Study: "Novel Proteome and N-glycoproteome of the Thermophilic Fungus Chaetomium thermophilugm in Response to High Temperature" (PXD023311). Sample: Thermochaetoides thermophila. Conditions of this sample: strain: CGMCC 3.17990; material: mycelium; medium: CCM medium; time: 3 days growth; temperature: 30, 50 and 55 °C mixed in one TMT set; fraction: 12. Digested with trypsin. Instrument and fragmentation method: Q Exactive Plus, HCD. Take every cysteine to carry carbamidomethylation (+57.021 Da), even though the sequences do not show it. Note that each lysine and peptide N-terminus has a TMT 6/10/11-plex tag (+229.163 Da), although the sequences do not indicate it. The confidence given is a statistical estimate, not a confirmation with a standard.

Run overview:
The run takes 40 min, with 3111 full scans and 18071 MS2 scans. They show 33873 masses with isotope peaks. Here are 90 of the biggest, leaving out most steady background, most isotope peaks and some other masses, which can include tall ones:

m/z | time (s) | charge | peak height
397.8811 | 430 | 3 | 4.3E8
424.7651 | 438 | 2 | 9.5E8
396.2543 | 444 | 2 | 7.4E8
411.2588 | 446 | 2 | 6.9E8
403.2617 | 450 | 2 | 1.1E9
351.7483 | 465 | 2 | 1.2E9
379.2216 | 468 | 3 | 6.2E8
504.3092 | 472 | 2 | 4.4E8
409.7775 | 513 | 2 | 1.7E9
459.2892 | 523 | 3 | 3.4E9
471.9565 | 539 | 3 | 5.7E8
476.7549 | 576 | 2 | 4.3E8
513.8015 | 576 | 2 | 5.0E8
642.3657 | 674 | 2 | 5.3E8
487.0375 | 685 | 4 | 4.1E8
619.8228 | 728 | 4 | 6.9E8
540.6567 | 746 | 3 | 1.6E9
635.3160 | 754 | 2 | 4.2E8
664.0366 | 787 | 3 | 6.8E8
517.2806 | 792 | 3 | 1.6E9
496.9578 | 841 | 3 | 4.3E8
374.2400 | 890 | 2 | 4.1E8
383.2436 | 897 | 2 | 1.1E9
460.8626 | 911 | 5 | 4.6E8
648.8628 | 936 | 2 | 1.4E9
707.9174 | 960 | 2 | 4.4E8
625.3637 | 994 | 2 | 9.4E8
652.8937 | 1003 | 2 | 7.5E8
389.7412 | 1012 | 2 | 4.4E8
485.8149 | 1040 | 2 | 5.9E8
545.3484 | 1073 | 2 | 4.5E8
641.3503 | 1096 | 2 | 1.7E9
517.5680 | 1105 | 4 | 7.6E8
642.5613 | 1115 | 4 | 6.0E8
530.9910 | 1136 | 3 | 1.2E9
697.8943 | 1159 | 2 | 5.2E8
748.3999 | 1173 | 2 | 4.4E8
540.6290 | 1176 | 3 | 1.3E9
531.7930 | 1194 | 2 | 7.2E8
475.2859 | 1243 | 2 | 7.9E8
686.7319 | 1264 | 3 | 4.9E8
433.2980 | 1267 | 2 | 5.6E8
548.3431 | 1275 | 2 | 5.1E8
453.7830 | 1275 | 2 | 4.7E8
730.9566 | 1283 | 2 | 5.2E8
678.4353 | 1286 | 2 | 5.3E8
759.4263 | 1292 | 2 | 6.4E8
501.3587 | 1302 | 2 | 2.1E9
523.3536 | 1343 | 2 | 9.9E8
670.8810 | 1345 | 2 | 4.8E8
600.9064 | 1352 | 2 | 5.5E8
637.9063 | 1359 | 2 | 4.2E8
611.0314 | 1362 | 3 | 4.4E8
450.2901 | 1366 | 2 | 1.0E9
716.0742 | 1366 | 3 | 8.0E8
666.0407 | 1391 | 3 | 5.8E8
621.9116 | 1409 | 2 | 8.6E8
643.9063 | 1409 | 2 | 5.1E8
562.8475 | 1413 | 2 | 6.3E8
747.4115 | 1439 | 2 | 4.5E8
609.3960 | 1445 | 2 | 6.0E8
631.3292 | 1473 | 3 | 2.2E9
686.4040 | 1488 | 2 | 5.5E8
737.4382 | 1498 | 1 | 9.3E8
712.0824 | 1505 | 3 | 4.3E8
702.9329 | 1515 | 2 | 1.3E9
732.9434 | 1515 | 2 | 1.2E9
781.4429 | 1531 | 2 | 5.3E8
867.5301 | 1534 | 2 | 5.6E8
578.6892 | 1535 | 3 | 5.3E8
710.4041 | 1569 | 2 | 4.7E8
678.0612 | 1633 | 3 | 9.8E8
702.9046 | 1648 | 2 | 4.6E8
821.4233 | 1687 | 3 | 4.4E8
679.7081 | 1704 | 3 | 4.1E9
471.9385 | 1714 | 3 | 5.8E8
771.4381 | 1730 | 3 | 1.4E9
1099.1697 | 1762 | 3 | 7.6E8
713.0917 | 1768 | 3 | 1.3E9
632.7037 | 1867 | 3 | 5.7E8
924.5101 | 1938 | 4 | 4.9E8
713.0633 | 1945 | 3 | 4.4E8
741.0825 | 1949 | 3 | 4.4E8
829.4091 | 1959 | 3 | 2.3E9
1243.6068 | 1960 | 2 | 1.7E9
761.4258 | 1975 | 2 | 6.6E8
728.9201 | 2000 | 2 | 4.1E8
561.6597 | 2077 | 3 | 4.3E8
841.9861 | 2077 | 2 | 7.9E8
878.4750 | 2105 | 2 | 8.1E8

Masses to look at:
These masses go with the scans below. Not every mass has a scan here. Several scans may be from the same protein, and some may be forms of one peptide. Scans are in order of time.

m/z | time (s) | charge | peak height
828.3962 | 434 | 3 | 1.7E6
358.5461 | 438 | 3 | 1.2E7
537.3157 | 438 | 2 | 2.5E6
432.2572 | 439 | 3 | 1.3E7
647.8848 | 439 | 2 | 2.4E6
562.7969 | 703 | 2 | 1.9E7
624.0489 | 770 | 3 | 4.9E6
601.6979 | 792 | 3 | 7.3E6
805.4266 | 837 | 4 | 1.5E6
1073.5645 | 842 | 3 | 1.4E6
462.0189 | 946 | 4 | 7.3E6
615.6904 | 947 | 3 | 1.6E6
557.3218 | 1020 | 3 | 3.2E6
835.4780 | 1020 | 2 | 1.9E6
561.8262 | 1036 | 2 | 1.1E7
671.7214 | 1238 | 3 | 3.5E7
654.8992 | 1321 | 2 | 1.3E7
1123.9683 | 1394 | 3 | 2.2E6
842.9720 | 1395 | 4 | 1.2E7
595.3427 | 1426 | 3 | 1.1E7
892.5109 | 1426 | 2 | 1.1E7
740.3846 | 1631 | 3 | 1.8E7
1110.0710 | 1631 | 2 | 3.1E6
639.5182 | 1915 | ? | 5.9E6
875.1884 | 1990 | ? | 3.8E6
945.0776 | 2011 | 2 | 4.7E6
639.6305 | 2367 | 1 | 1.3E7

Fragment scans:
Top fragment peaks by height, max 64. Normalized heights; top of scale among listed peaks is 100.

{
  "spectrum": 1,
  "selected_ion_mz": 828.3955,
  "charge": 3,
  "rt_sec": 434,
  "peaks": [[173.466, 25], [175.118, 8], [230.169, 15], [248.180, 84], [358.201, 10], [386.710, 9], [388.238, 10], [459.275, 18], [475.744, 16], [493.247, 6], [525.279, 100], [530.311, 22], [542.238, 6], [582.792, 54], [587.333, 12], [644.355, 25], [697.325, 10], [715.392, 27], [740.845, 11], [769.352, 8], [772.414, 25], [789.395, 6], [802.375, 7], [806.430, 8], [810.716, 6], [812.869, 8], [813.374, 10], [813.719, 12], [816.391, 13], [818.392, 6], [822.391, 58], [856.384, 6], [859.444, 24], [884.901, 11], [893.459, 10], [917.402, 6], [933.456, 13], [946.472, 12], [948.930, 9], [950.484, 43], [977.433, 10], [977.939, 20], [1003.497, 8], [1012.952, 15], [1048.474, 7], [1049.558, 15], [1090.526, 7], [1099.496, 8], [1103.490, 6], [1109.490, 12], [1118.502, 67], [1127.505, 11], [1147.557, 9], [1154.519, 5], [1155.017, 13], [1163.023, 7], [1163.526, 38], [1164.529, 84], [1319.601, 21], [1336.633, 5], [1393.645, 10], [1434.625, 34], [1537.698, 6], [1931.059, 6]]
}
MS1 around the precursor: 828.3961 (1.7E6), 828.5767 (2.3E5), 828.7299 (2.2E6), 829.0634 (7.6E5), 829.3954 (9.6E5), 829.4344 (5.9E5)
Peaks accounted for:
y1 175.118
intact tag 230.169
b4 644.355
y17^2 812.869
y17^2 13C 813.374
prec-H2O^3 822.391
b7 859.444
y21^2 977.939
y12 1147.557
b12 1336.633
Putative peptide: IADDTGGAYGEGASVVSAGENSAR
Match confidence: 60%
From: Ubiquitin-protein ligase-like protein (CTHT_0054870, G0SBU9, Chaetomium thermophilum), if the peptide is right

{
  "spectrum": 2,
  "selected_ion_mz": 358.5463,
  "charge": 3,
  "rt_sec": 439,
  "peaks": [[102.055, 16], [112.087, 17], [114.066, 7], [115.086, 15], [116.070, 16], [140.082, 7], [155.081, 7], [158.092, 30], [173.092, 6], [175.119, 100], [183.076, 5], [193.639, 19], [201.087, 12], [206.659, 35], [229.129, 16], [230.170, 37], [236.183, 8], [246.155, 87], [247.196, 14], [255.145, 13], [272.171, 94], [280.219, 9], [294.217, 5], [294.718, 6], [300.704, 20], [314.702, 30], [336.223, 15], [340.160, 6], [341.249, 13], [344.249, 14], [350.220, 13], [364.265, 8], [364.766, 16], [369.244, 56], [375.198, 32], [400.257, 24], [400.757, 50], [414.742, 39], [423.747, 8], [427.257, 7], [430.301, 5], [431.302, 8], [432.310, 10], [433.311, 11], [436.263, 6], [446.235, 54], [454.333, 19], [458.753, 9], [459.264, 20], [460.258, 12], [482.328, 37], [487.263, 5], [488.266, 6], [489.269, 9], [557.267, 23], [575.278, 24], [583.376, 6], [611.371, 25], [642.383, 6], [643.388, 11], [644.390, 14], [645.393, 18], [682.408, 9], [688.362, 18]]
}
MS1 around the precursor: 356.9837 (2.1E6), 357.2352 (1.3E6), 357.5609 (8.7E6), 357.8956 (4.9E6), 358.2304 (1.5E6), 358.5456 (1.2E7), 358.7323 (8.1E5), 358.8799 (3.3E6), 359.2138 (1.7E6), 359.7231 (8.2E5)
Peaks accounted for:
E immonium 102.055
R-NH3 immonium 112.087
y1-NH3 158.092
internal EA-CO 173.092
y1 175.119
internal EA-H2O 183.076
b1^2 193.639
internal EA 201.087
y2-NH3 229.129
intact tag 230.170
y2 246.155
b3^2 314.702
b4^2 350.220
y3 375.198
b5^2 414.742
y4 446.235
b2-NH3 482.328
y5-H2O 557.267
y5 575.278
b3-NH3 611.371
b4-NH3 682.408
y6 688.362
Putative peptide: RLEAEAR
Match confidence: 99%
From: Sulfite reductase [NADPH] flavoprotein component-like protein (CTHT_0043350, G0S8T8, Chaetomium thermophilum)

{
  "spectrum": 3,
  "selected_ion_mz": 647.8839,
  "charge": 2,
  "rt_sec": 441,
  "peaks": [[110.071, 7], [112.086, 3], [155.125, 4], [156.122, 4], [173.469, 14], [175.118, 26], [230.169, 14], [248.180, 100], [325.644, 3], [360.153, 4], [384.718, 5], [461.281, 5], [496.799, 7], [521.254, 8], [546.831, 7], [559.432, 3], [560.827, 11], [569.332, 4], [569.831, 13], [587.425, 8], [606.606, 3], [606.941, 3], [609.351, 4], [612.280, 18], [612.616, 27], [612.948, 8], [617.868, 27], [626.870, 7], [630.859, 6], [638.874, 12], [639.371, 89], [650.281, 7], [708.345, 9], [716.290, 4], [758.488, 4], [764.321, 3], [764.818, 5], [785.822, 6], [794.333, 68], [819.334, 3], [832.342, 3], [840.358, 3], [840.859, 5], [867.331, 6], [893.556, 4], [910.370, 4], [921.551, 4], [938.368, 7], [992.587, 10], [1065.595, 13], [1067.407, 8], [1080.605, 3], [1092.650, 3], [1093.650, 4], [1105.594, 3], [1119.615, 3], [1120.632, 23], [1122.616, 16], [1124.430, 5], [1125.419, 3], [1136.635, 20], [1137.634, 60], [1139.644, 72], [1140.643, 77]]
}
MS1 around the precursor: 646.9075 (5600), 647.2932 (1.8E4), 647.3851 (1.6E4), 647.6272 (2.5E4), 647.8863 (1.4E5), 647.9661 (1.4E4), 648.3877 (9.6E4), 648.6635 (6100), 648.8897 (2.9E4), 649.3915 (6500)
Peaks accounted for:
R-NH3 immonium 112.086
y1 175.118
intact tag 230.169
b4^2 461.281
b5^2 496.799
a1 559.432
b6^2 560.827
b1 587.425
prec-H2O^2 638.874
prec-NH3^2 639.371
y6 708.345
b3 758.488
a4 893.556
b4 921.551
b5 992.587
Putative peptide: KGNYAQR
Match confidence: 90%
From: Histone H2A (CTHT_0048200, G0SAY1, Chaetomium thermophilum)

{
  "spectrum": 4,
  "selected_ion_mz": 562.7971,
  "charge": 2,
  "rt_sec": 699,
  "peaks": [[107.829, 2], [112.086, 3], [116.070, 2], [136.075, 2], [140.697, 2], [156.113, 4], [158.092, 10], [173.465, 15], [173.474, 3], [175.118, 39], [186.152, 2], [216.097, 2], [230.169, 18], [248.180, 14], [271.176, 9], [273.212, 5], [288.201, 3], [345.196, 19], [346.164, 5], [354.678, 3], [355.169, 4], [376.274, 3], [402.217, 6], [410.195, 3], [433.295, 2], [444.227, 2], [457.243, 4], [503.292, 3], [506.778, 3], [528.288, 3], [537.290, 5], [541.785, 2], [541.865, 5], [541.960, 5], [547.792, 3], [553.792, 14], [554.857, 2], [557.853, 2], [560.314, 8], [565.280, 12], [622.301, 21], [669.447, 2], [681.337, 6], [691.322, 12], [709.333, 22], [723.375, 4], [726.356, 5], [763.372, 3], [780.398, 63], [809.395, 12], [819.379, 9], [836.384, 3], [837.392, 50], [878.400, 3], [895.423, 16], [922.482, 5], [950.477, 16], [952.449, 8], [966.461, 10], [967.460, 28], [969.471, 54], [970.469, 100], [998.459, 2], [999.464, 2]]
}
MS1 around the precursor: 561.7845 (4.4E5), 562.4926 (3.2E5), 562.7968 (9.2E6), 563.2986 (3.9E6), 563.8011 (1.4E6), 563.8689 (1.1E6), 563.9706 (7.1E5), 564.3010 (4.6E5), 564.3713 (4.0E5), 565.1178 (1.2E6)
Peaks accounted for:
R-NH3 immonium 112.086
Y immonium 136.075
y1-NH3 158.092
y1 175.118
internal SQ 216.097
intact tag 230.169
y2-NH3 271.176
y2 288.201
b1 345.196
b2 402.217
y4 503.292
a3 537.290
prec-H2O^2 553.792
y5 560.314
b3 565.280
b4 622.301
a5 681.337
b5-H2O 691.322
b5 709.333
y6 723.375
y7-NH3 763.372
y7 780.398
a6 809.395
b6-H2O 819.379
b6 837.392
a7 922.482
b7 950.477
Putative peptide: DGYGSQLR
Match confidence: 99%
From: Ribokinase (CTHT_0030580, G0S3T6, Chaetomium thermophilum)

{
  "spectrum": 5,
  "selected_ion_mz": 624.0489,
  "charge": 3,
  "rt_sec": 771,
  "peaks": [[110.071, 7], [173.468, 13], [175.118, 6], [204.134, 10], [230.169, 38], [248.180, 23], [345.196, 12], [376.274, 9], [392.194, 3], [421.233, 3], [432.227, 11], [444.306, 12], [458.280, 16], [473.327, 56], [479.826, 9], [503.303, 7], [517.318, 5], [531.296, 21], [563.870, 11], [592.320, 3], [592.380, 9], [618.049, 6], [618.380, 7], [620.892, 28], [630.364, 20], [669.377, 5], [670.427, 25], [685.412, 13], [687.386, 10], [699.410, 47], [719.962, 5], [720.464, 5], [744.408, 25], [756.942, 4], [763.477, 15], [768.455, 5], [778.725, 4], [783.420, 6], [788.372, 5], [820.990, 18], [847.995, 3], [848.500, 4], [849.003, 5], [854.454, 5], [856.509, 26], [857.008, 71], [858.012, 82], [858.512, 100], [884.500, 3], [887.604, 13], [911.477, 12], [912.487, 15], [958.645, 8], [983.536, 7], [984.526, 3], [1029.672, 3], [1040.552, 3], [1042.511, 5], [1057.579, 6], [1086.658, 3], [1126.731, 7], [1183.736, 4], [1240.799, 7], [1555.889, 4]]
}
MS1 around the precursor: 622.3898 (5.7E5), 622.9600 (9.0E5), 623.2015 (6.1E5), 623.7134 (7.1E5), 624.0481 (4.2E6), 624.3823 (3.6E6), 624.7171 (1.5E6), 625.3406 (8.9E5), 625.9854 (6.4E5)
Peaks accounted for:
intact tag 230.169
b1 345.196
y1 376.274
b2 432.227
y4^2 444.306
y2 473.327
y5^2 479.826
a3 503.303
b3 531.296
y7^2 563.870
y8^2 592.380
prec-H2O^3 618.049
prec-NH3^3 618.380
y9^2 620.892
b4 630.364
b5-H2O 669.377
y10^2 670.427
b5 687.386
b11^2 699.410
y11^2 719.962
y11^2 13C 720.464
b6 744.408
y12^2 763.477
a8 884.500
y4 887.604
b8 912.487
y5 958.645
b9 983.536
y6 1029.672
b10 1040.552
y7 1126.731
Putative peptide: DSVVGGPAAGKPK
Match confidence: 99%
From: Mediator of RNA polymerase II transcription subunit 4 (MED4, G0S7Z4, Chaetomium thermophilum)

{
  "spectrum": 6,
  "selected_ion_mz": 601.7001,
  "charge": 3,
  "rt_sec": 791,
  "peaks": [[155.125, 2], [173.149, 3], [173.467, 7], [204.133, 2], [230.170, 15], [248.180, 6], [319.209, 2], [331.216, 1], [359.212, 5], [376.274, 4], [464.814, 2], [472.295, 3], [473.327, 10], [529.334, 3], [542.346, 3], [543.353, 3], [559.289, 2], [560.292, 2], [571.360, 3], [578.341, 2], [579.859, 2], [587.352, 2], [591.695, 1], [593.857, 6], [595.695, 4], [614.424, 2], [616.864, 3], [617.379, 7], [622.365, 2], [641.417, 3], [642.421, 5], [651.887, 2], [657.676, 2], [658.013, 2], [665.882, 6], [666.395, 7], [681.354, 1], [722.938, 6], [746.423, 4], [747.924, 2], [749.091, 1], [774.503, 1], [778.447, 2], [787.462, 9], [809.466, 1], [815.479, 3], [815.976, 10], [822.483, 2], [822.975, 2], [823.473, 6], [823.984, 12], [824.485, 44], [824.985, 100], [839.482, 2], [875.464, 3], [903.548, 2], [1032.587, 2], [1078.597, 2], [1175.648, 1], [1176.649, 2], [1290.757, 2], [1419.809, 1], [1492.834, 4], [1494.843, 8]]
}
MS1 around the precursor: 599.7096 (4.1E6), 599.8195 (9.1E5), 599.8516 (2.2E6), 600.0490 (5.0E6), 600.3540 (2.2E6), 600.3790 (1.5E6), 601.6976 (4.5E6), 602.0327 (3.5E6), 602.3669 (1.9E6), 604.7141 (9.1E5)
Peaks accounted for:
intact tag 230.170
a1 331.216
b1 359.212
y1 376.274
b4^2 464.814
b2 472.295
y2 473.327
b5^2 529.334
y3-H2O 542.346
b3 571.360
b6^2 593.857
prec-H2O^3 595.695
y7^2 616.864
y4 617.379
b7^2 622.365
b8^2 665.882
y8^2 666.395
y9^2 722.938
y5 746.423
y6 875.464
Putative peptide: EIVKEEGSPK
Match confidence: 99%
From: Putative zinc transporter protein (CTHT_0030120, G0S3P4, Chaetomium thermophilum)

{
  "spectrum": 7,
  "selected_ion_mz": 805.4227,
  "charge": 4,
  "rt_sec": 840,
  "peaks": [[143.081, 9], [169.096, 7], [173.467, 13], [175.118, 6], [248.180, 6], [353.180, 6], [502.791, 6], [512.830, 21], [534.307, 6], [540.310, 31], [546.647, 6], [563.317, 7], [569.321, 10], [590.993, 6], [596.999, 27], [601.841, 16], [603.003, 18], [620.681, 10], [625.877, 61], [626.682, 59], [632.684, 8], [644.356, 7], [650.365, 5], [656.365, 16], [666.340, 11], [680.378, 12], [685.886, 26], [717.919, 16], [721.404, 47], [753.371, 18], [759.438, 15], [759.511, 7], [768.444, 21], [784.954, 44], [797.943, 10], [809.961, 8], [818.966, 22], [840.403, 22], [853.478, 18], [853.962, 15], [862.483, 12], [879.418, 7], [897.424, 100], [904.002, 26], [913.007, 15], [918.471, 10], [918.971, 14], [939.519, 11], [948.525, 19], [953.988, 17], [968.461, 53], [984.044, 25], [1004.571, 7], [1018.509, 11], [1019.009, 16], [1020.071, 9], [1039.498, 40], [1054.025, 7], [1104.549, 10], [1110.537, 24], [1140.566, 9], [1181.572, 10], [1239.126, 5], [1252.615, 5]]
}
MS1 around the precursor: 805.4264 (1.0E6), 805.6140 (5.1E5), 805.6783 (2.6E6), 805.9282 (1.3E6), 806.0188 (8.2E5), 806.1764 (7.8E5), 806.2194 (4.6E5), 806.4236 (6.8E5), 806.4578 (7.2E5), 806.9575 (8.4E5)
Peaks accounted for:
internal AA 143.081
internal PA 169.096
y1 175.118
b6^2 512.830
b8^2 625.877
y6 666.340
b10^2 717.919
y7 753.371
b11-H2O^2 759.438
b3 759.511
b11^2 768.444
b12-H2O^2 809.961
b12^2 818.966
y8 840.403
b13-H2O^2 853.478
b13-NH3^2 853.962
b13^2 862.483
y9-H2O 879.418
y9 897.424
b14-H2O^2 904.002
b14^2 913.007
b15-H2O^2 939.519
b15^2 948.525
y10 968.461
b16^2 984.044
y11 1039.498
y12 1110.537
y13 1181.572
y14 1252.615
Putative peptide: TAKPPAPEPSTTSTAAAAAAAGSSTTTTSR
Match confidence: 99%
From: Chromatin modification-related protein (CTHT_0006750, G0RYH9, Chaetomium thermophilum)

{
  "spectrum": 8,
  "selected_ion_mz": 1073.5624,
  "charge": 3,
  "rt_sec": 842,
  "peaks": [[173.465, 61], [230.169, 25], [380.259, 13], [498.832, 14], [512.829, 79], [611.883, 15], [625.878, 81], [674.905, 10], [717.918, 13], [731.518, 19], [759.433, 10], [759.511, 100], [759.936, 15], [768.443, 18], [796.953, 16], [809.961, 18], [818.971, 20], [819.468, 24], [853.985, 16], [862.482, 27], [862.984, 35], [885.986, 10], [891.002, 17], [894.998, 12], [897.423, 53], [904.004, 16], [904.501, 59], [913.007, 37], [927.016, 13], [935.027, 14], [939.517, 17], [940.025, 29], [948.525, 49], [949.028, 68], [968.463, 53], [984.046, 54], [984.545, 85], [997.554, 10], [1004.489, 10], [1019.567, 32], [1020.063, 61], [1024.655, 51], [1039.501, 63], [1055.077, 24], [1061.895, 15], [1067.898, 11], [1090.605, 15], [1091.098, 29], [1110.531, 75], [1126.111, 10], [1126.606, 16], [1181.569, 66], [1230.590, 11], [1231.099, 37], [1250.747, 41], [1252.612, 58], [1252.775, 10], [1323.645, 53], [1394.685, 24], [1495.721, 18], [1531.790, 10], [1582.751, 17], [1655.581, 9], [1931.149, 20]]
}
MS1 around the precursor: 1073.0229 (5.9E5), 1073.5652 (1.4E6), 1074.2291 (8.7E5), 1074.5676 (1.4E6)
The same neutral mass as scan 7, at another charge and at about the same time. The peaks in common include scan 7's b15^2, b16^2, y9, y10, y11, y12, y13 and y14.
Peaks accounted for:
intact tag 230.169
b3^2 380.259
b6^2 512.829
b8^2 625.878
b10^2 717.918
a3 731.518
b11-H2O^2 759.433
b3 759.511
b11-NH3^2 759.936
b11^2 768.443
b12-H2O^2 809.961
b12^2 818.971
b12^2 13C 819.468
b13^2 862.482
b13^2 13C 862.984
y9 897.423
b14-H2O^2 904.004
b14-NH3^2 904.501
b14^2 913.007
b15-H2O^2 939.517
b15-NH3^2 940.025
b15^2 948.525
b15^2 13C 949.028
y10 968.463
b16^2 984.046
b16^2 13C 984.545
b17^2 1019.567
b17^2 13C 1020.063
b6 1024.655
y11 1039.501
b18^2 1055.077
prec-NH3^3 1067.898
b19^2 1090.605
b19^2 13C 1091.098
y12 1110.531
b20^2 1126.111
b20^2 13C 1126.606
y13 1181.569
y27^2 1230.590
b8 1250.747
y14 1252.612
y15 1323.645
y16 1394.685
y17 1495.721
y18 1582.751
Putative peptide: TAKPPAPEPSTTSTAAAAAAAGSSTTTTSR
Match confidence: 99%
From: Chromatin modification-related protein (CTHT_0006750, G0RYH9, Chaetomium thermophilum)

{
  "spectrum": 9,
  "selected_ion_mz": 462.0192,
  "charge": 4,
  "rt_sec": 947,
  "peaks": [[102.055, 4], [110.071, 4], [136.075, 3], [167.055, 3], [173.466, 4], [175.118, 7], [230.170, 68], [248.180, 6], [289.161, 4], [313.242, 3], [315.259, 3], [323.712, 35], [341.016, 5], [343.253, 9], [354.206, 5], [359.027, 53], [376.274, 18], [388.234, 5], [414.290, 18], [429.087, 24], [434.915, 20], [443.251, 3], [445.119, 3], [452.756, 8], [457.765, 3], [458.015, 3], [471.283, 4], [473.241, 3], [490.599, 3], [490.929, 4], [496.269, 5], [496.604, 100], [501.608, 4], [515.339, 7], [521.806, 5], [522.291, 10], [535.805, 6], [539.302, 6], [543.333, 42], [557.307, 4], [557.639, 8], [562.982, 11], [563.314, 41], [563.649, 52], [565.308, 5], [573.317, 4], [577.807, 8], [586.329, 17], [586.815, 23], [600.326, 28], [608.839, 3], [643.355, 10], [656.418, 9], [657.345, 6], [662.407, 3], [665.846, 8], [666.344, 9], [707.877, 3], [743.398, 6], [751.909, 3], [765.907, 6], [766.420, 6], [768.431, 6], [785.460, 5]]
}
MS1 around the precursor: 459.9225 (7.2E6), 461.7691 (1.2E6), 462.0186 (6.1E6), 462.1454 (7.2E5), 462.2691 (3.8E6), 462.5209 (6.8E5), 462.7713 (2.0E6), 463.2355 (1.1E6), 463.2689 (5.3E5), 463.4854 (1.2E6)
Peaks accounted for:
E immonium 102.055
intact tag 230.170
a1 315.259
y3^2 323.712
b1 343.253
y6^3 354.206
y1 376.274
y4^2 388.234
b2 414.290
y8^3 434.915
y5^2 452.756
prec-NH3^4 457.765
prec-NH3^4 13C 458.015
b6^2 471.283
b10^3 490.599
b10^3 13C 490.929
y10^3 501.608
a3 515.339
y6-NH3^2 522.291
b7^2 535.805
b3 543.333
y7-NH3^2 586.815
b8^2 600.326
y8-NH3^2 643.355
b4 656.418
b9^2 657.345
y9-NH3^2 707.877
y10-NH3^2 743.398
y10^2 751.909
b5 785.460
Putative peptide: LAELEREENRK
Match confidence: 99%
From: Hsp90 chaperone protein kinase-targeting subunit (CTHT_0026190, G0S6B8, Chaetomium thermophilum)

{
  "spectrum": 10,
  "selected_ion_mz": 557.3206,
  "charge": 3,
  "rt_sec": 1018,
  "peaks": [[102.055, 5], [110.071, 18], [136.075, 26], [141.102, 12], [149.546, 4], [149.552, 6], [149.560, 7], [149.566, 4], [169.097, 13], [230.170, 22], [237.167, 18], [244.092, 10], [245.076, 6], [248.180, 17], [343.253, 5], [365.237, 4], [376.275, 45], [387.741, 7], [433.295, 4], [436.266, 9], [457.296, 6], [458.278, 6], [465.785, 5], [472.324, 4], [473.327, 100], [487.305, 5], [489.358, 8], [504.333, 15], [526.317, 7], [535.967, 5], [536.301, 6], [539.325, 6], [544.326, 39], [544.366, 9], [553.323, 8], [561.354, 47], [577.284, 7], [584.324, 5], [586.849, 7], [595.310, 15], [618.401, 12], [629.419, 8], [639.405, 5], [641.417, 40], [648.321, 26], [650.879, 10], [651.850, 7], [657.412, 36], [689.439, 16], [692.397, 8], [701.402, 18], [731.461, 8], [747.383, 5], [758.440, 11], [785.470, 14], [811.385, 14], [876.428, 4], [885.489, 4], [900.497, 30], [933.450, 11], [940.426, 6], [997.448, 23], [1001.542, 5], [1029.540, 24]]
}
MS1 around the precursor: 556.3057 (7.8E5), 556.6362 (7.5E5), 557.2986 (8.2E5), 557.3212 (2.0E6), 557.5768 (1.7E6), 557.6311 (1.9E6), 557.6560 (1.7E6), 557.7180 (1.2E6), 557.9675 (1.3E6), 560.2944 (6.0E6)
Peaks accounted for:
E immonium 102.055
internal PA-CO 141.102
internal PA 169.097
intact tag 230.170
y2^2 237.167
internal QD 244.092
internal DE 245.076
b1 343.253
y1 376.275
b2 457.296
y2 473.327
b3-H2O 526.317
b3 544.326
y3 544.366
a4 629.419
b4-H2O 639.405
y4 641.417
b4 657.412
b5 785.470
y6 885.489
b6 900.497
a7 1001.542
b7 1029.540
Putative peptide: INSIQDEPAPK
Match confidence: 99%
From: Ubiquitin-protein ligase-like protein (CTHT_0054870, G0SBU9, Chaetomium thermophilum)

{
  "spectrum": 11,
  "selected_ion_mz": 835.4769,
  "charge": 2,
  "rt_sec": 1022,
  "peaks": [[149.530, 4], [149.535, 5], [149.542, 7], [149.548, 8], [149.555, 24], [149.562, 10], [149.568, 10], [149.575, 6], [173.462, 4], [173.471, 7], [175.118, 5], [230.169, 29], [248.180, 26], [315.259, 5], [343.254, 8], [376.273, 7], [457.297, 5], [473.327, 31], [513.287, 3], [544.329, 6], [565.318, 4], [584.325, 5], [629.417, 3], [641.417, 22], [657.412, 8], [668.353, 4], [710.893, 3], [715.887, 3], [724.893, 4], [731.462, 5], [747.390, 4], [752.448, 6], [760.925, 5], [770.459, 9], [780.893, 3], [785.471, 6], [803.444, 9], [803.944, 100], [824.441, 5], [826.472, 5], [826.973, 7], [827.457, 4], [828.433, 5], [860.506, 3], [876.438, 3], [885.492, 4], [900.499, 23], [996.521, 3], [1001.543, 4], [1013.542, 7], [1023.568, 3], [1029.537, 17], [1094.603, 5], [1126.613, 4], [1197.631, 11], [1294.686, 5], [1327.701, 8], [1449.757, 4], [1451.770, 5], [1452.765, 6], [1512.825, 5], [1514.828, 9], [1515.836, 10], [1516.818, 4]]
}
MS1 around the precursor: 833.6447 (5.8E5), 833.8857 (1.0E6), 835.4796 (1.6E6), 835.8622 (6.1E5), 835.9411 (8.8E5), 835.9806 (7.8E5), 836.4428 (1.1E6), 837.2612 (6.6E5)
The same neutral mass as scan 10, at another charge and at about the same time. Recurring here: that scan's b4, b5, b6, b7, y1, y2, y4 and y6.
Peaks accounted for:
intact tag 230.169
a1 315.259
b1 343.254
y1 376.273
b2 457.297
y2 473.327
b3 544.329
a4 629.417
y4 641.417
b4 657.412
y5-H2O 752.448
y5 770.459
b5 785.471
prec-H2O^2 826.472
prec-NH3^2 826.973
y6 885.492
b6 900.499
y7-NH3 996.521
a7 1001.543
y7 1013.542
b7 1029.537
b9 1197.631
b10 1294.686
y10 1327.701
Putative peptide: INSIQDEPAPK
Match confidence: 99%
From: Ubiquitin-protein ligase-like protein (CTHT_0054870, G0SBU9, Chaetomium thermophilum)

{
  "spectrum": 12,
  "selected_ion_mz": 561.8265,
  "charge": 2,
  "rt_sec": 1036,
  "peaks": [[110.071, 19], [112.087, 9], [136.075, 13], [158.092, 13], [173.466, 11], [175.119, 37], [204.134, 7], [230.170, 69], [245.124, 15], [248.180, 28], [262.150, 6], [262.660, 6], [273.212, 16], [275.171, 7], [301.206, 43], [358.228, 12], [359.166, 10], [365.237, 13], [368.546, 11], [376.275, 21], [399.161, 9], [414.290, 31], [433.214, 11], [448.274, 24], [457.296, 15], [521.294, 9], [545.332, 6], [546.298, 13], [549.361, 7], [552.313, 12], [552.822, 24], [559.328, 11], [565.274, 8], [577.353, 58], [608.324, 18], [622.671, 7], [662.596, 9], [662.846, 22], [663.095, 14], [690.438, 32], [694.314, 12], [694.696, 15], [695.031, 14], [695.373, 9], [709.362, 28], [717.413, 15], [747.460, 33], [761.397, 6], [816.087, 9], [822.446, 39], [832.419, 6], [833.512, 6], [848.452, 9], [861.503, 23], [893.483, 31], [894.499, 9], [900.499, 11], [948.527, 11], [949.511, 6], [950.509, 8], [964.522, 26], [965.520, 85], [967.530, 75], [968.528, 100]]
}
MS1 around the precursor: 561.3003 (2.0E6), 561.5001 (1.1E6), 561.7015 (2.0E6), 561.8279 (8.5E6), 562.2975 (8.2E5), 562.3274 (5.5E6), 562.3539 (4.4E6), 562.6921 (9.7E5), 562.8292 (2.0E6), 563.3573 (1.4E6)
Peaks accounted for:
R-NH3 immonium 112.087
Y immonium 136.075
y1-NH3 158.092
y1 175.119
intact tag 230.170
y2-NH3 245.124
y2 262.150
a1 273.212
b1 301.206
y3-NH3 359.166
b2 414.290
y4 433.214
y5 546.298
a3 549.361
prec-H2O^2 552.822
b3 577.353
b4 690.438
y6 709.362
b5 747.460
y7 822.446
a6 833.512
b6 861.503
b7 948.527
Putative peptide: ALYLGNSR
Match confidence: 99%
From: Uncharacterized protein (CTHT_0066560, G0SGJ6, Chaetomium thermophilum)

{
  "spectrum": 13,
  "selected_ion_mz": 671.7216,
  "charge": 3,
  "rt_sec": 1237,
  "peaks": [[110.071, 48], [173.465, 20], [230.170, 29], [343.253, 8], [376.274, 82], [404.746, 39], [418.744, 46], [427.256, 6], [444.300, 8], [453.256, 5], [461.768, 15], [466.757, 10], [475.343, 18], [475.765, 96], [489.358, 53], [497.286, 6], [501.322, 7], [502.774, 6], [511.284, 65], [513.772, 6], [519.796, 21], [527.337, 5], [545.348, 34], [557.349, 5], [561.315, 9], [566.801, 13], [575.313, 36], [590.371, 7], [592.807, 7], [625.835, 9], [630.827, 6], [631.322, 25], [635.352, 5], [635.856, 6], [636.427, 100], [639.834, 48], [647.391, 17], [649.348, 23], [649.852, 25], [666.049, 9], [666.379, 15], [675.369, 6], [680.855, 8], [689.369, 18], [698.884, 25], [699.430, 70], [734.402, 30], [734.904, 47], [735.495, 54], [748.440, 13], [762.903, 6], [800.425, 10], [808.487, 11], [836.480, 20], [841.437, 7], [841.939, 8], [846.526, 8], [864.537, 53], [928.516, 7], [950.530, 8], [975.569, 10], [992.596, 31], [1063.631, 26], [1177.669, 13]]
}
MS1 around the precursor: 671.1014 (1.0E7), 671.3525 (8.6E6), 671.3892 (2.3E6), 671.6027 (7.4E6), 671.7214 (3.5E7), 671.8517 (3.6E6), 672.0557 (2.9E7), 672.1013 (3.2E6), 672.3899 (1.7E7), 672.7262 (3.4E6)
Peaks accounted for:
H immonium 110.071
intact tag 230.170
b1 343.253
y1 376.274
b6^2 418.744
b2 444.300
b7-H2O^2 466.757
b7^2 475.765
y2 489.358
b8-NH3^2 502.774
b8^2 511.284
b3-H2O 527.337
b3 545.348
b9-NH3^2 566.801
b9^2 575.313
b10-H2O^2 630.827
b10-NH3^2 631.322
y3 636.427
b10^2 639.834
prec-NH3^3 666.049
prec-NH3^3 13C 666.379
b11-NH3^2 680.855
b11^2 689.369
y11^2 734.904
y4 735.495
b12^2 762.903
a6 808.487
b6 836.480
y5-H2O 846.526
y5 864.537
b7 950.530
y6-NH3 975.569
y6 992.596
y7 1063.631
y8 1177.669
Putative peptide: ITTPGHNAQEVFLK
Match confidence: 99%
From: Hsp90 chaperone protein kinase-targeting subunit (CTHT_0026190, G0S6B8, Chaetomium thermophilum)

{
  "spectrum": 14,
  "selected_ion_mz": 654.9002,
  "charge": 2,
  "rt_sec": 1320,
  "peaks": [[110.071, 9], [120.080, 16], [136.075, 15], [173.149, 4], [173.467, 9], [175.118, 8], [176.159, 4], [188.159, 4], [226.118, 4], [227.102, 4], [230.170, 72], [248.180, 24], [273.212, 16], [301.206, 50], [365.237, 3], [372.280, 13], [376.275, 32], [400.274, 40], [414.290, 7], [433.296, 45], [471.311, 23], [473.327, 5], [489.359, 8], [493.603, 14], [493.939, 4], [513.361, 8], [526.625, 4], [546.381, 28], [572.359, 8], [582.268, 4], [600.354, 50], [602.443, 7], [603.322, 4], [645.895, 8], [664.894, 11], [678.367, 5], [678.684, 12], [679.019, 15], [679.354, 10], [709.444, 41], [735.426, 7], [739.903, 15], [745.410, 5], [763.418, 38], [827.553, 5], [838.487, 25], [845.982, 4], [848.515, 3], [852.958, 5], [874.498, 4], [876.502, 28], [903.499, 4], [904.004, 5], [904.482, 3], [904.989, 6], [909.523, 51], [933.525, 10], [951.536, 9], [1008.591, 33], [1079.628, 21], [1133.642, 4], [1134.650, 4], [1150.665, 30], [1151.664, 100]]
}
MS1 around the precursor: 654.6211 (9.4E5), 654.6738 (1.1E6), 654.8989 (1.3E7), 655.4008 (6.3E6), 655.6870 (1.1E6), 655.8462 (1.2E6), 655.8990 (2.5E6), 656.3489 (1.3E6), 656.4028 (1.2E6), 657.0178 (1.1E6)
Peaks accounted for:
Y immonium 136.075
intact tag 230.170
a1 273.212
b1 301.206
a2 372.280
y1 376.275
b2 400.274
y2 433.296
b3 471.311
y3 546.381
a4 572.359
b4 600.354
prec-H2O^2 645.895
y4 709.444
a5 735.426
b5-H2O 745.410
b5 763.418
y5 838.487
b6 876.502
y6 909.523
b7 933.525
y7 1008.591
Putative peptide: AVAEYLGK
Match confidence: 99%
From: Probable acetate kinase (CTHT_0010030, G0S0H4, Chaetomium thermophilum)

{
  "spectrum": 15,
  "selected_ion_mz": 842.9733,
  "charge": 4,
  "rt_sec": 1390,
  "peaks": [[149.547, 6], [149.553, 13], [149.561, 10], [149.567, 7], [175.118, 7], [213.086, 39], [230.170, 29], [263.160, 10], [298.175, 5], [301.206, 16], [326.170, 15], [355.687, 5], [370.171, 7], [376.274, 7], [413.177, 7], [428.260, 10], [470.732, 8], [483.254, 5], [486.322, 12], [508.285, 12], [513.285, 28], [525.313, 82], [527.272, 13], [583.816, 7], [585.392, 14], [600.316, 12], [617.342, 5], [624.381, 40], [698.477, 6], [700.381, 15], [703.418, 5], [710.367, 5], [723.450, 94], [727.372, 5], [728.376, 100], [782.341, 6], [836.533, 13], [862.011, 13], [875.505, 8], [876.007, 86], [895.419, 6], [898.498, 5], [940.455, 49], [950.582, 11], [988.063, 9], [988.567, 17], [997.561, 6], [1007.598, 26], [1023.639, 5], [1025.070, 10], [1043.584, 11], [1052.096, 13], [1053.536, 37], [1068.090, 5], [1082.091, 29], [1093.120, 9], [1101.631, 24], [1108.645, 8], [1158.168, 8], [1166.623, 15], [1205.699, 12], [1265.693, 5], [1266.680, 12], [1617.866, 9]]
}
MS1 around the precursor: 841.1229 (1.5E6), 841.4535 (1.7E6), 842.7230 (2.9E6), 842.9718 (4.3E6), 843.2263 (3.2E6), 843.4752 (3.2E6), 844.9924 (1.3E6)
Peaks accounted for:
y1 175.118
internal PD 213.086
intact tag 230.170
y5^2 263.160
b1 301.206
internal PDL 326.170
internal NPTG 370.171
internal PSNN 413.177
y4 428.260
internal PTGNI 483.254
internal QK 486.322
y5-NH3 508.285
b3 513.285
y5 525.313
internal VQK 585.392
b4 600.316
y6 624.381
internal IVQK 698.477
a5 700.381
b5-H2O 710.367
y7 723.450
b5 728.376
y8 836.533
b12^2 876.007
b7 940.455
y9 950.582
y17^2 988.063
y17^2 13C 988.567
y10 1007.598
b15^2 1025.070
y18-NH3^2 1043.584
y18^2 1052.096
b8 1053.536
b16^2 1082.091
y19-NH3^2 1093.120
y19^2 1101.631
y11 1108.645
y20^2 1158.168
b9 1166.623
y12 1205.699
b10 1265.693
b20^2 1266.680
y16 1617.866
Putative peptide: APDSQPDLIVQKPSNNPTGNIVVPPGVR via the M+1 peak
Match confidence: 99%
From: Uncharacterized protein (CTHT_0050330, G0SD06, Chaetomium thermophilum)

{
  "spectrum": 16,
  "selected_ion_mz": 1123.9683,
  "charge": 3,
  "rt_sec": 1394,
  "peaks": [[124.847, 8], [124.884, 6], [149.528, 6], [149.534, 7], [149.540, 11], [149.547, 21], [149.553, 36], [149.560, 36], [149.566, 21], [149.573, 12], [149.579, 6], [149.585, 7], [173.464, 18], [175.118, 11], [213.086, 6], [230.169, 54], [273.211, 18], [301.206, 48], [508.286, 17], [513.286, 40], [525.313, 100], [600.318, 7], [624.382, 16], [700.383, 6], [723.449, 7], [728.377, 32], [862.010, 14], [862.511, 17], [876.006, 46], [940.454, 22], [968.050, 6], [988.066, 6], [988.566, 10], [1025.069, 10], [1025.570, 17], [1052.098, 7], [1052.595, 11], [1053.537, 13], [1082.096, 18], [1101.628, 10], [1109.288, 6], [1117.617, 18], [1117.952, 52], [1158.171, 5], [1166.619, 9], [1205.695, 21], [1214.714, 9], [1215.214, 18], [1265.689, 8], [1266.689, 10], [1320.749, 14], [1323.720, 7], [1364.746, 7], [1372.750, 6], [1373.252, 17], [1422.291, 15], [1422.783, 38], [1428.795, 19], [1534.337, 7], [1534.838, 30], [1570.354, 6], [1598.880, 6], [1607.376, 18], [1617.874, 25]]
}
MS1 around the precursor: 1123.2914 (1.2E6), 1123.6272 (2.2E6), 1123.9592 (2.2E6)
Peaks accounted for:
y1 175.118
internal PD 213.086
intact tag 230.169
a1 273.211
b1 301.206
y5-NH3 508.286
b3 513.286
y5 525.313
b4 600.318
y6 624.382
a5 700.383
y7 723.449
b5 728.377
b12^2 876.006
b7 940.454
b14^2 968.050
y17^2 988.066
y17^2 13C 988.566
b15^2 1025.069
b15^2 13C 1025.570
y18^2 1052.098
y18^2 13C 1052.595
b8 1053.537
b16^2 1082.096
y19^2 1101.628
prec-NH3^3 1117.617
prec-NH3^3 13C 1117.952
y20^2 1158.171
b9 1166.619
y12 1205.695
y21^2 1214.714
y21^2 13C 1215.214
b10 1265.689
b10 13C 1266.689
y23^2 1320.749
b22^2 1372.750
b22^2 13C 1373.252
b23^2 1422.291
b23^2 13C 1422.783
y27^2 1534.337
y27^2 13C 1534.838
y16 1617.874
Putative peptide: APDSQPDLIVQKPSNNPTGNIVVPPGVR via the M+2 peak
Match confidence: 99%
From: Uncharacterized protein (CTHT_0050330, G0SD06, Chaetomium thermophilum)

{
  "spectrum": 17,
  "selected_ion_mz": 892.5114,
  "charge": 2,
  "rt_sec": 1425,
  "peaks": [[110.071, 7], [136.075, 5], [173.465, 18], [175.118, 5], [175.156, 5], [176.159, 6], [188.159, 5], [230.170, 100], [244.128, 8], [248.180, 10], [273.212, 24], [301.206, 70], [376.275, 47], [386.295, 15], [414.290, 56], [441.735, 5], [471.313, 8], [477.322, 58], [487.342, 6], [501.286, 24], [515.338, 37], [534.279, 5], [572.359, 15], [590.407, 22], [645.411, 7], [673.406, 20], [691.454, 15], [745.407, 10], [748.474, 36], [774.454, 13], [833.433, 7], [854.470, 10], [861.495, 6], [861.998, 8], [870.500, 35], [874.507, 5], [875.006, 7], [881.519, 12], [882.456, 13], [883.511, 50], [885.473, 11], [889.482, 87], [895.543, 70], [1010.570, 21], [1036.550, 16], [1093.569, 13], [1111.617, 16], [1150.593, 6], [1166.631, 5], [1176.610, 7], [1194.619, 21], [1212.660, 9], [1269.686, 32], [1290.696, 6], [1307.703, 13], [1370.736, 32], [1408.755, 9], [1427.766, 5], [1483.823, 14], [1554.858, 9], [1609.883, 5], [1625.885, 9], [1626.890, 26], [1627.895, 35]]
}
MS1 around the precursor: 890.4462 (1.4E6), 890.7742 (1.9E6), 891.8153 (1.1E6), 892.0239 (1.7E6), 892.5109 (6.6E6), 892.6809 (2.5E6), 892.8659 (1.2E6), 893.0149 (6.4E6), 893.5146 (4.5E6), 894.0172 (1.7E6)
Peaks accounted for:
intact tag 230.170
a1 273.212
b1 301.206
y1 376.275
a2 386.295
b2 414.290
y2 477.322
a3 487.342
b3 515.338
b4 572.359
y3 590.407
a5 645.411
b5 673.406
y4 691.454
y5 748.474
b6 774.454
prec-H2O^2 883.511
b7 889.482
y6 895.543
y7 1010.570
b8 1036.550
b9 1093.569
y8 1111.617
b10-H2O 1176.610
b10 1194.619
y9 1212.660
y10 1269.686
b11 1307.703
y11 1370.736
b12 1408.755
y12 1483.823
Putative peptide: ALTGTTDFGTITK
Match confidence: 99%
From: Probable acetate kinase (CTHT_0010030, G0S0H4, Chaetomium thermophilum)

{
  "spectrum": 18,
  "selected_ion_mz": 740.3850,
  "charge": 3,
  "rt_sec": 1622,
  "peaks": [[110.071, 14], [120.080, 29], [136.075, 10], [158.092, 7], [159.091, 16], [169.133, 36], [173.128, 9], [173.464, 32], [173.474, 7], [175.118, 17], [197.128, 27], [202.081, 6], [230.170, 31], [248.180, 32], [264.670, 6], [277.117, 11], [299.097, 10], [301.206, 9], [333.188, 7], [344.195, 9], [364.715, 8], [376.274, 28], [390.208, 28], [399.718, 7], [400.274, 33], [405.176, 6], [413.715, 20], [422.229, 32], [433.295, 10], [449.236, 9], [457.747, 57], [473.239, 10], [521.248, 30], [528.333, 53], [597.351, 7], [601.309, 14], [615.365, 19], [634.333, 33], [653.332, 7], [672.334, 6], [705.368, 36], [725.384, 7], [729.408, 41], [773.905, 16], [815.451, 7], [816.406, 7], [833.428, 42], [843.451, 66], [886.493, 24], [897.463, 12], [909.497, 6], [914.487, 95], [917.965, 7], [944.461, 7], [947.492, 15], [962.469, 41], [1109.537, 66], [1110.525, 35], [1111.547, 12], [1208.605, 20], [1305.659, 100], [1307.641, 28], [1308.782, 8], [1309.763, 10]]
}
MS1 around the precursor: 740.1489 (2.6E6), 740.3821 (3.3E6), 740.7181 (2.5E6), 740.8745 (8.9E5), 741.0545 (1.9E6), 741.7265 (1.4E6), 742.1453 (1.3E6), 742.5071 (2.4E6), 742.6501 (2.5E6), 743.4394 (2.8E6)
Peaks accounted for:
F immonium 120.080
y1-NH3 158.092
internal PV-CO 169.133
y1 175.118
internal PV 197.128
internal SN 202.081
intact tag 230.170
internal FE 277.117
b1 301.206
y3 333.188
internal PVF 344.195
y4 390.208
b2 400.274
internal FEQ 405.176
internal PVFE 473.239
y5 521.248
b3 528.333
b4-H2O 597.351
b4 615.365
y6 634.333
y12^2 653.332
internal PVFEQA 672.334
y7 705.368
b5 729.408
a6 815.451
y8-NH3 816.406
y8 833.428
b6 843.451
a7 886.493
b7-NH3 897.463
b7 914.487
y9-H2O 944.461
y9 962.469
y10 1109.537
y11 1208.605
y12 1305.659
Putative peptide: AVQSNNAPVFEQALMGSAR
Match confidence: 99%
From: t-SNARE coiled-coil homology domain-containing protein (CTHT_0048070, G0SAW9, Chaetomium thermophilum)

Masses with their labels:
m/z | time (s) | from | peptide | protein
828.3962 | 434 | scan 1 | IADDTGGAYGEGASVVSAGENSAR (uncertain) | Ubiquitin-protein ligase-like protein (G0SBU9), if the peptide is right
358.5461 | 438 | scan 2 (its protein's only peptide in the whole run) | RLEAEAR | Sulfite reductase [NADPH] flavoprotein component-like protein (G0S8T8) (rests on one peptide)
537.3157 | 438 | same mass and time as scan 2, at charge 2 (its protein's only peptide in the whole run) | RLEAEAR | Sulfite reductase [NADPH] flavoprotein component-like protein (G0S8T8) (rests on one peptide)
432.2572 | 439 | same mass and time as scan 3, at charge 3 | KGNYAQR | Histone H2A (G0SAY1)
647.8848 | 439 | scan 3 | KGNYAQR | Histone H2A (G0SAY1)
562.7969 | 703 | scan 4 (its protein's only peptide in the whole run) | DGYGSQLR | Ribokinase (G0S3T6) (rests on one peptide)
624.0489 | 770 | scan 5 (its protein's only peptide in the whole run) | DSVVGGPAAGKPK | MED4 (rests on one peptide)
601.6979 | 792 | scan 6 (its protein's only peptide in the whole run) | EIVKEEGSPK | Putative zinc transporter protein (G0S3P4) (rests on one peptide)
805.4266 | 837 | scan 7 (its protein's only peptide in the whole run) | TAKPPAPEPSTTSTAAAAAAAGSSTTTTSR | Chromatin modification-related protein (G0RYH9) (rests on one peptide)
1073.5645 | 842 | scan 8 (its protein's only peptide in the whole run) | TAKPPAPEPSTTSTAAAAAAAGSSTTTTSR | Chromatin modification-related protein (G0RYH9) (rests on one peptide)
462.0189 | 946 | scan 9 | LAELEREENRK | Hsp90 chaperone protein kinase-targeting subunit (G0S6B8)
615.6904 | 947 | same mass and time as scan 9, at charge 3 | LAELEREENRK | Hsp90 chaperone protein kinase-targeting subunit (G0S6B8)
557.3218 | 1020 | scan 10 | INSIQDEPAPK | Ubiquitin-protein ligase-like protein (G0SBU9)
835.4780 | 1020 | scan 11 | INSIQDEPAPK | Ubiquitin-protein ligase-like protein (G0SBU9)
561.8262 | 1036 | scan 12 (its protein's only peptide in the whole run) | ALYLGNSR | Uncharacterized protein (G0SGJ6) (rests on one peptide)
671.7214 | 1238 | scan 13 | ITTPGHNAQEVFLK | Hsp90 chaperone protein kinase-targeting subunit (G0S6B8)
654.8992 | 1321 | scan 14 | AVAEYLGK | Probable acetate kinase (G0S0H4)
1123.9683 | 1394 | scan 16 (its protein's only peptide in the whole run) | APDSQPDLIVQKPSNNPTGNIVVPPGVR via the M+2 peak | Uncharacterized protein (G0SD06) (rests on one peptide)
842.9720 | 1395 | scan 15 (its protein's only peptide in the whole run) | APDSQPDLIVQKPSNNPTGNIVVPPGVR via the M+1 peak | Uncharacterized protein (G0SD06) (rests on one peptide)
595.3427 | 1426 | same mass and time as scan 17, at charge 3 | ALTGTTDFGTITK | Probable acetate kinase (G0S0H4)
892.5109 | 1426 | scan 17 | ALTGTTDFGTITK | Probable acetate kinase (G0S0H4)
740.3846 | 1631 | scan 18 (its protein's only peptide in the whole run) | AVQSNNAPVFEQALMGSAR | t-SNARE coiled-coil homology domain-containing protein (G0SAW9) (rests on one peptide)
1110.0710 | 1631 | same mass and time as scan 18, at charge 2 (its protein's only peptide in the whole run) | AVQSNNAPVFEQALMGSAR | t-SNARE coiled-coil homology domain-containing protein (G0SAW9) (rests on one peptide)
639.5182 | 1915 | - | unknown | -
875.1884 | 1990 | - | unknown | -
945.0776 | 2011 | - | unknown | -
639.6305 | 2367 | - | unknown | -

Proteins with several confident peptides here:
- Scans 9 and 13: 2 peptides of Hsp90 chaperone protein kinase-targeting subunit (CTHT_0026190, G0S6B8, Chaetomium thermophilum). These scans cover residues 175-185 and 330-343 of its 503 residues.
- Scans 14 and 17: 2 peptides of Probable acetate kinase (CTHT_0010030, G0S0H4, Chaetomium thermophilum). These scans cover residues 207-214 and 302-314 of its 431 residues.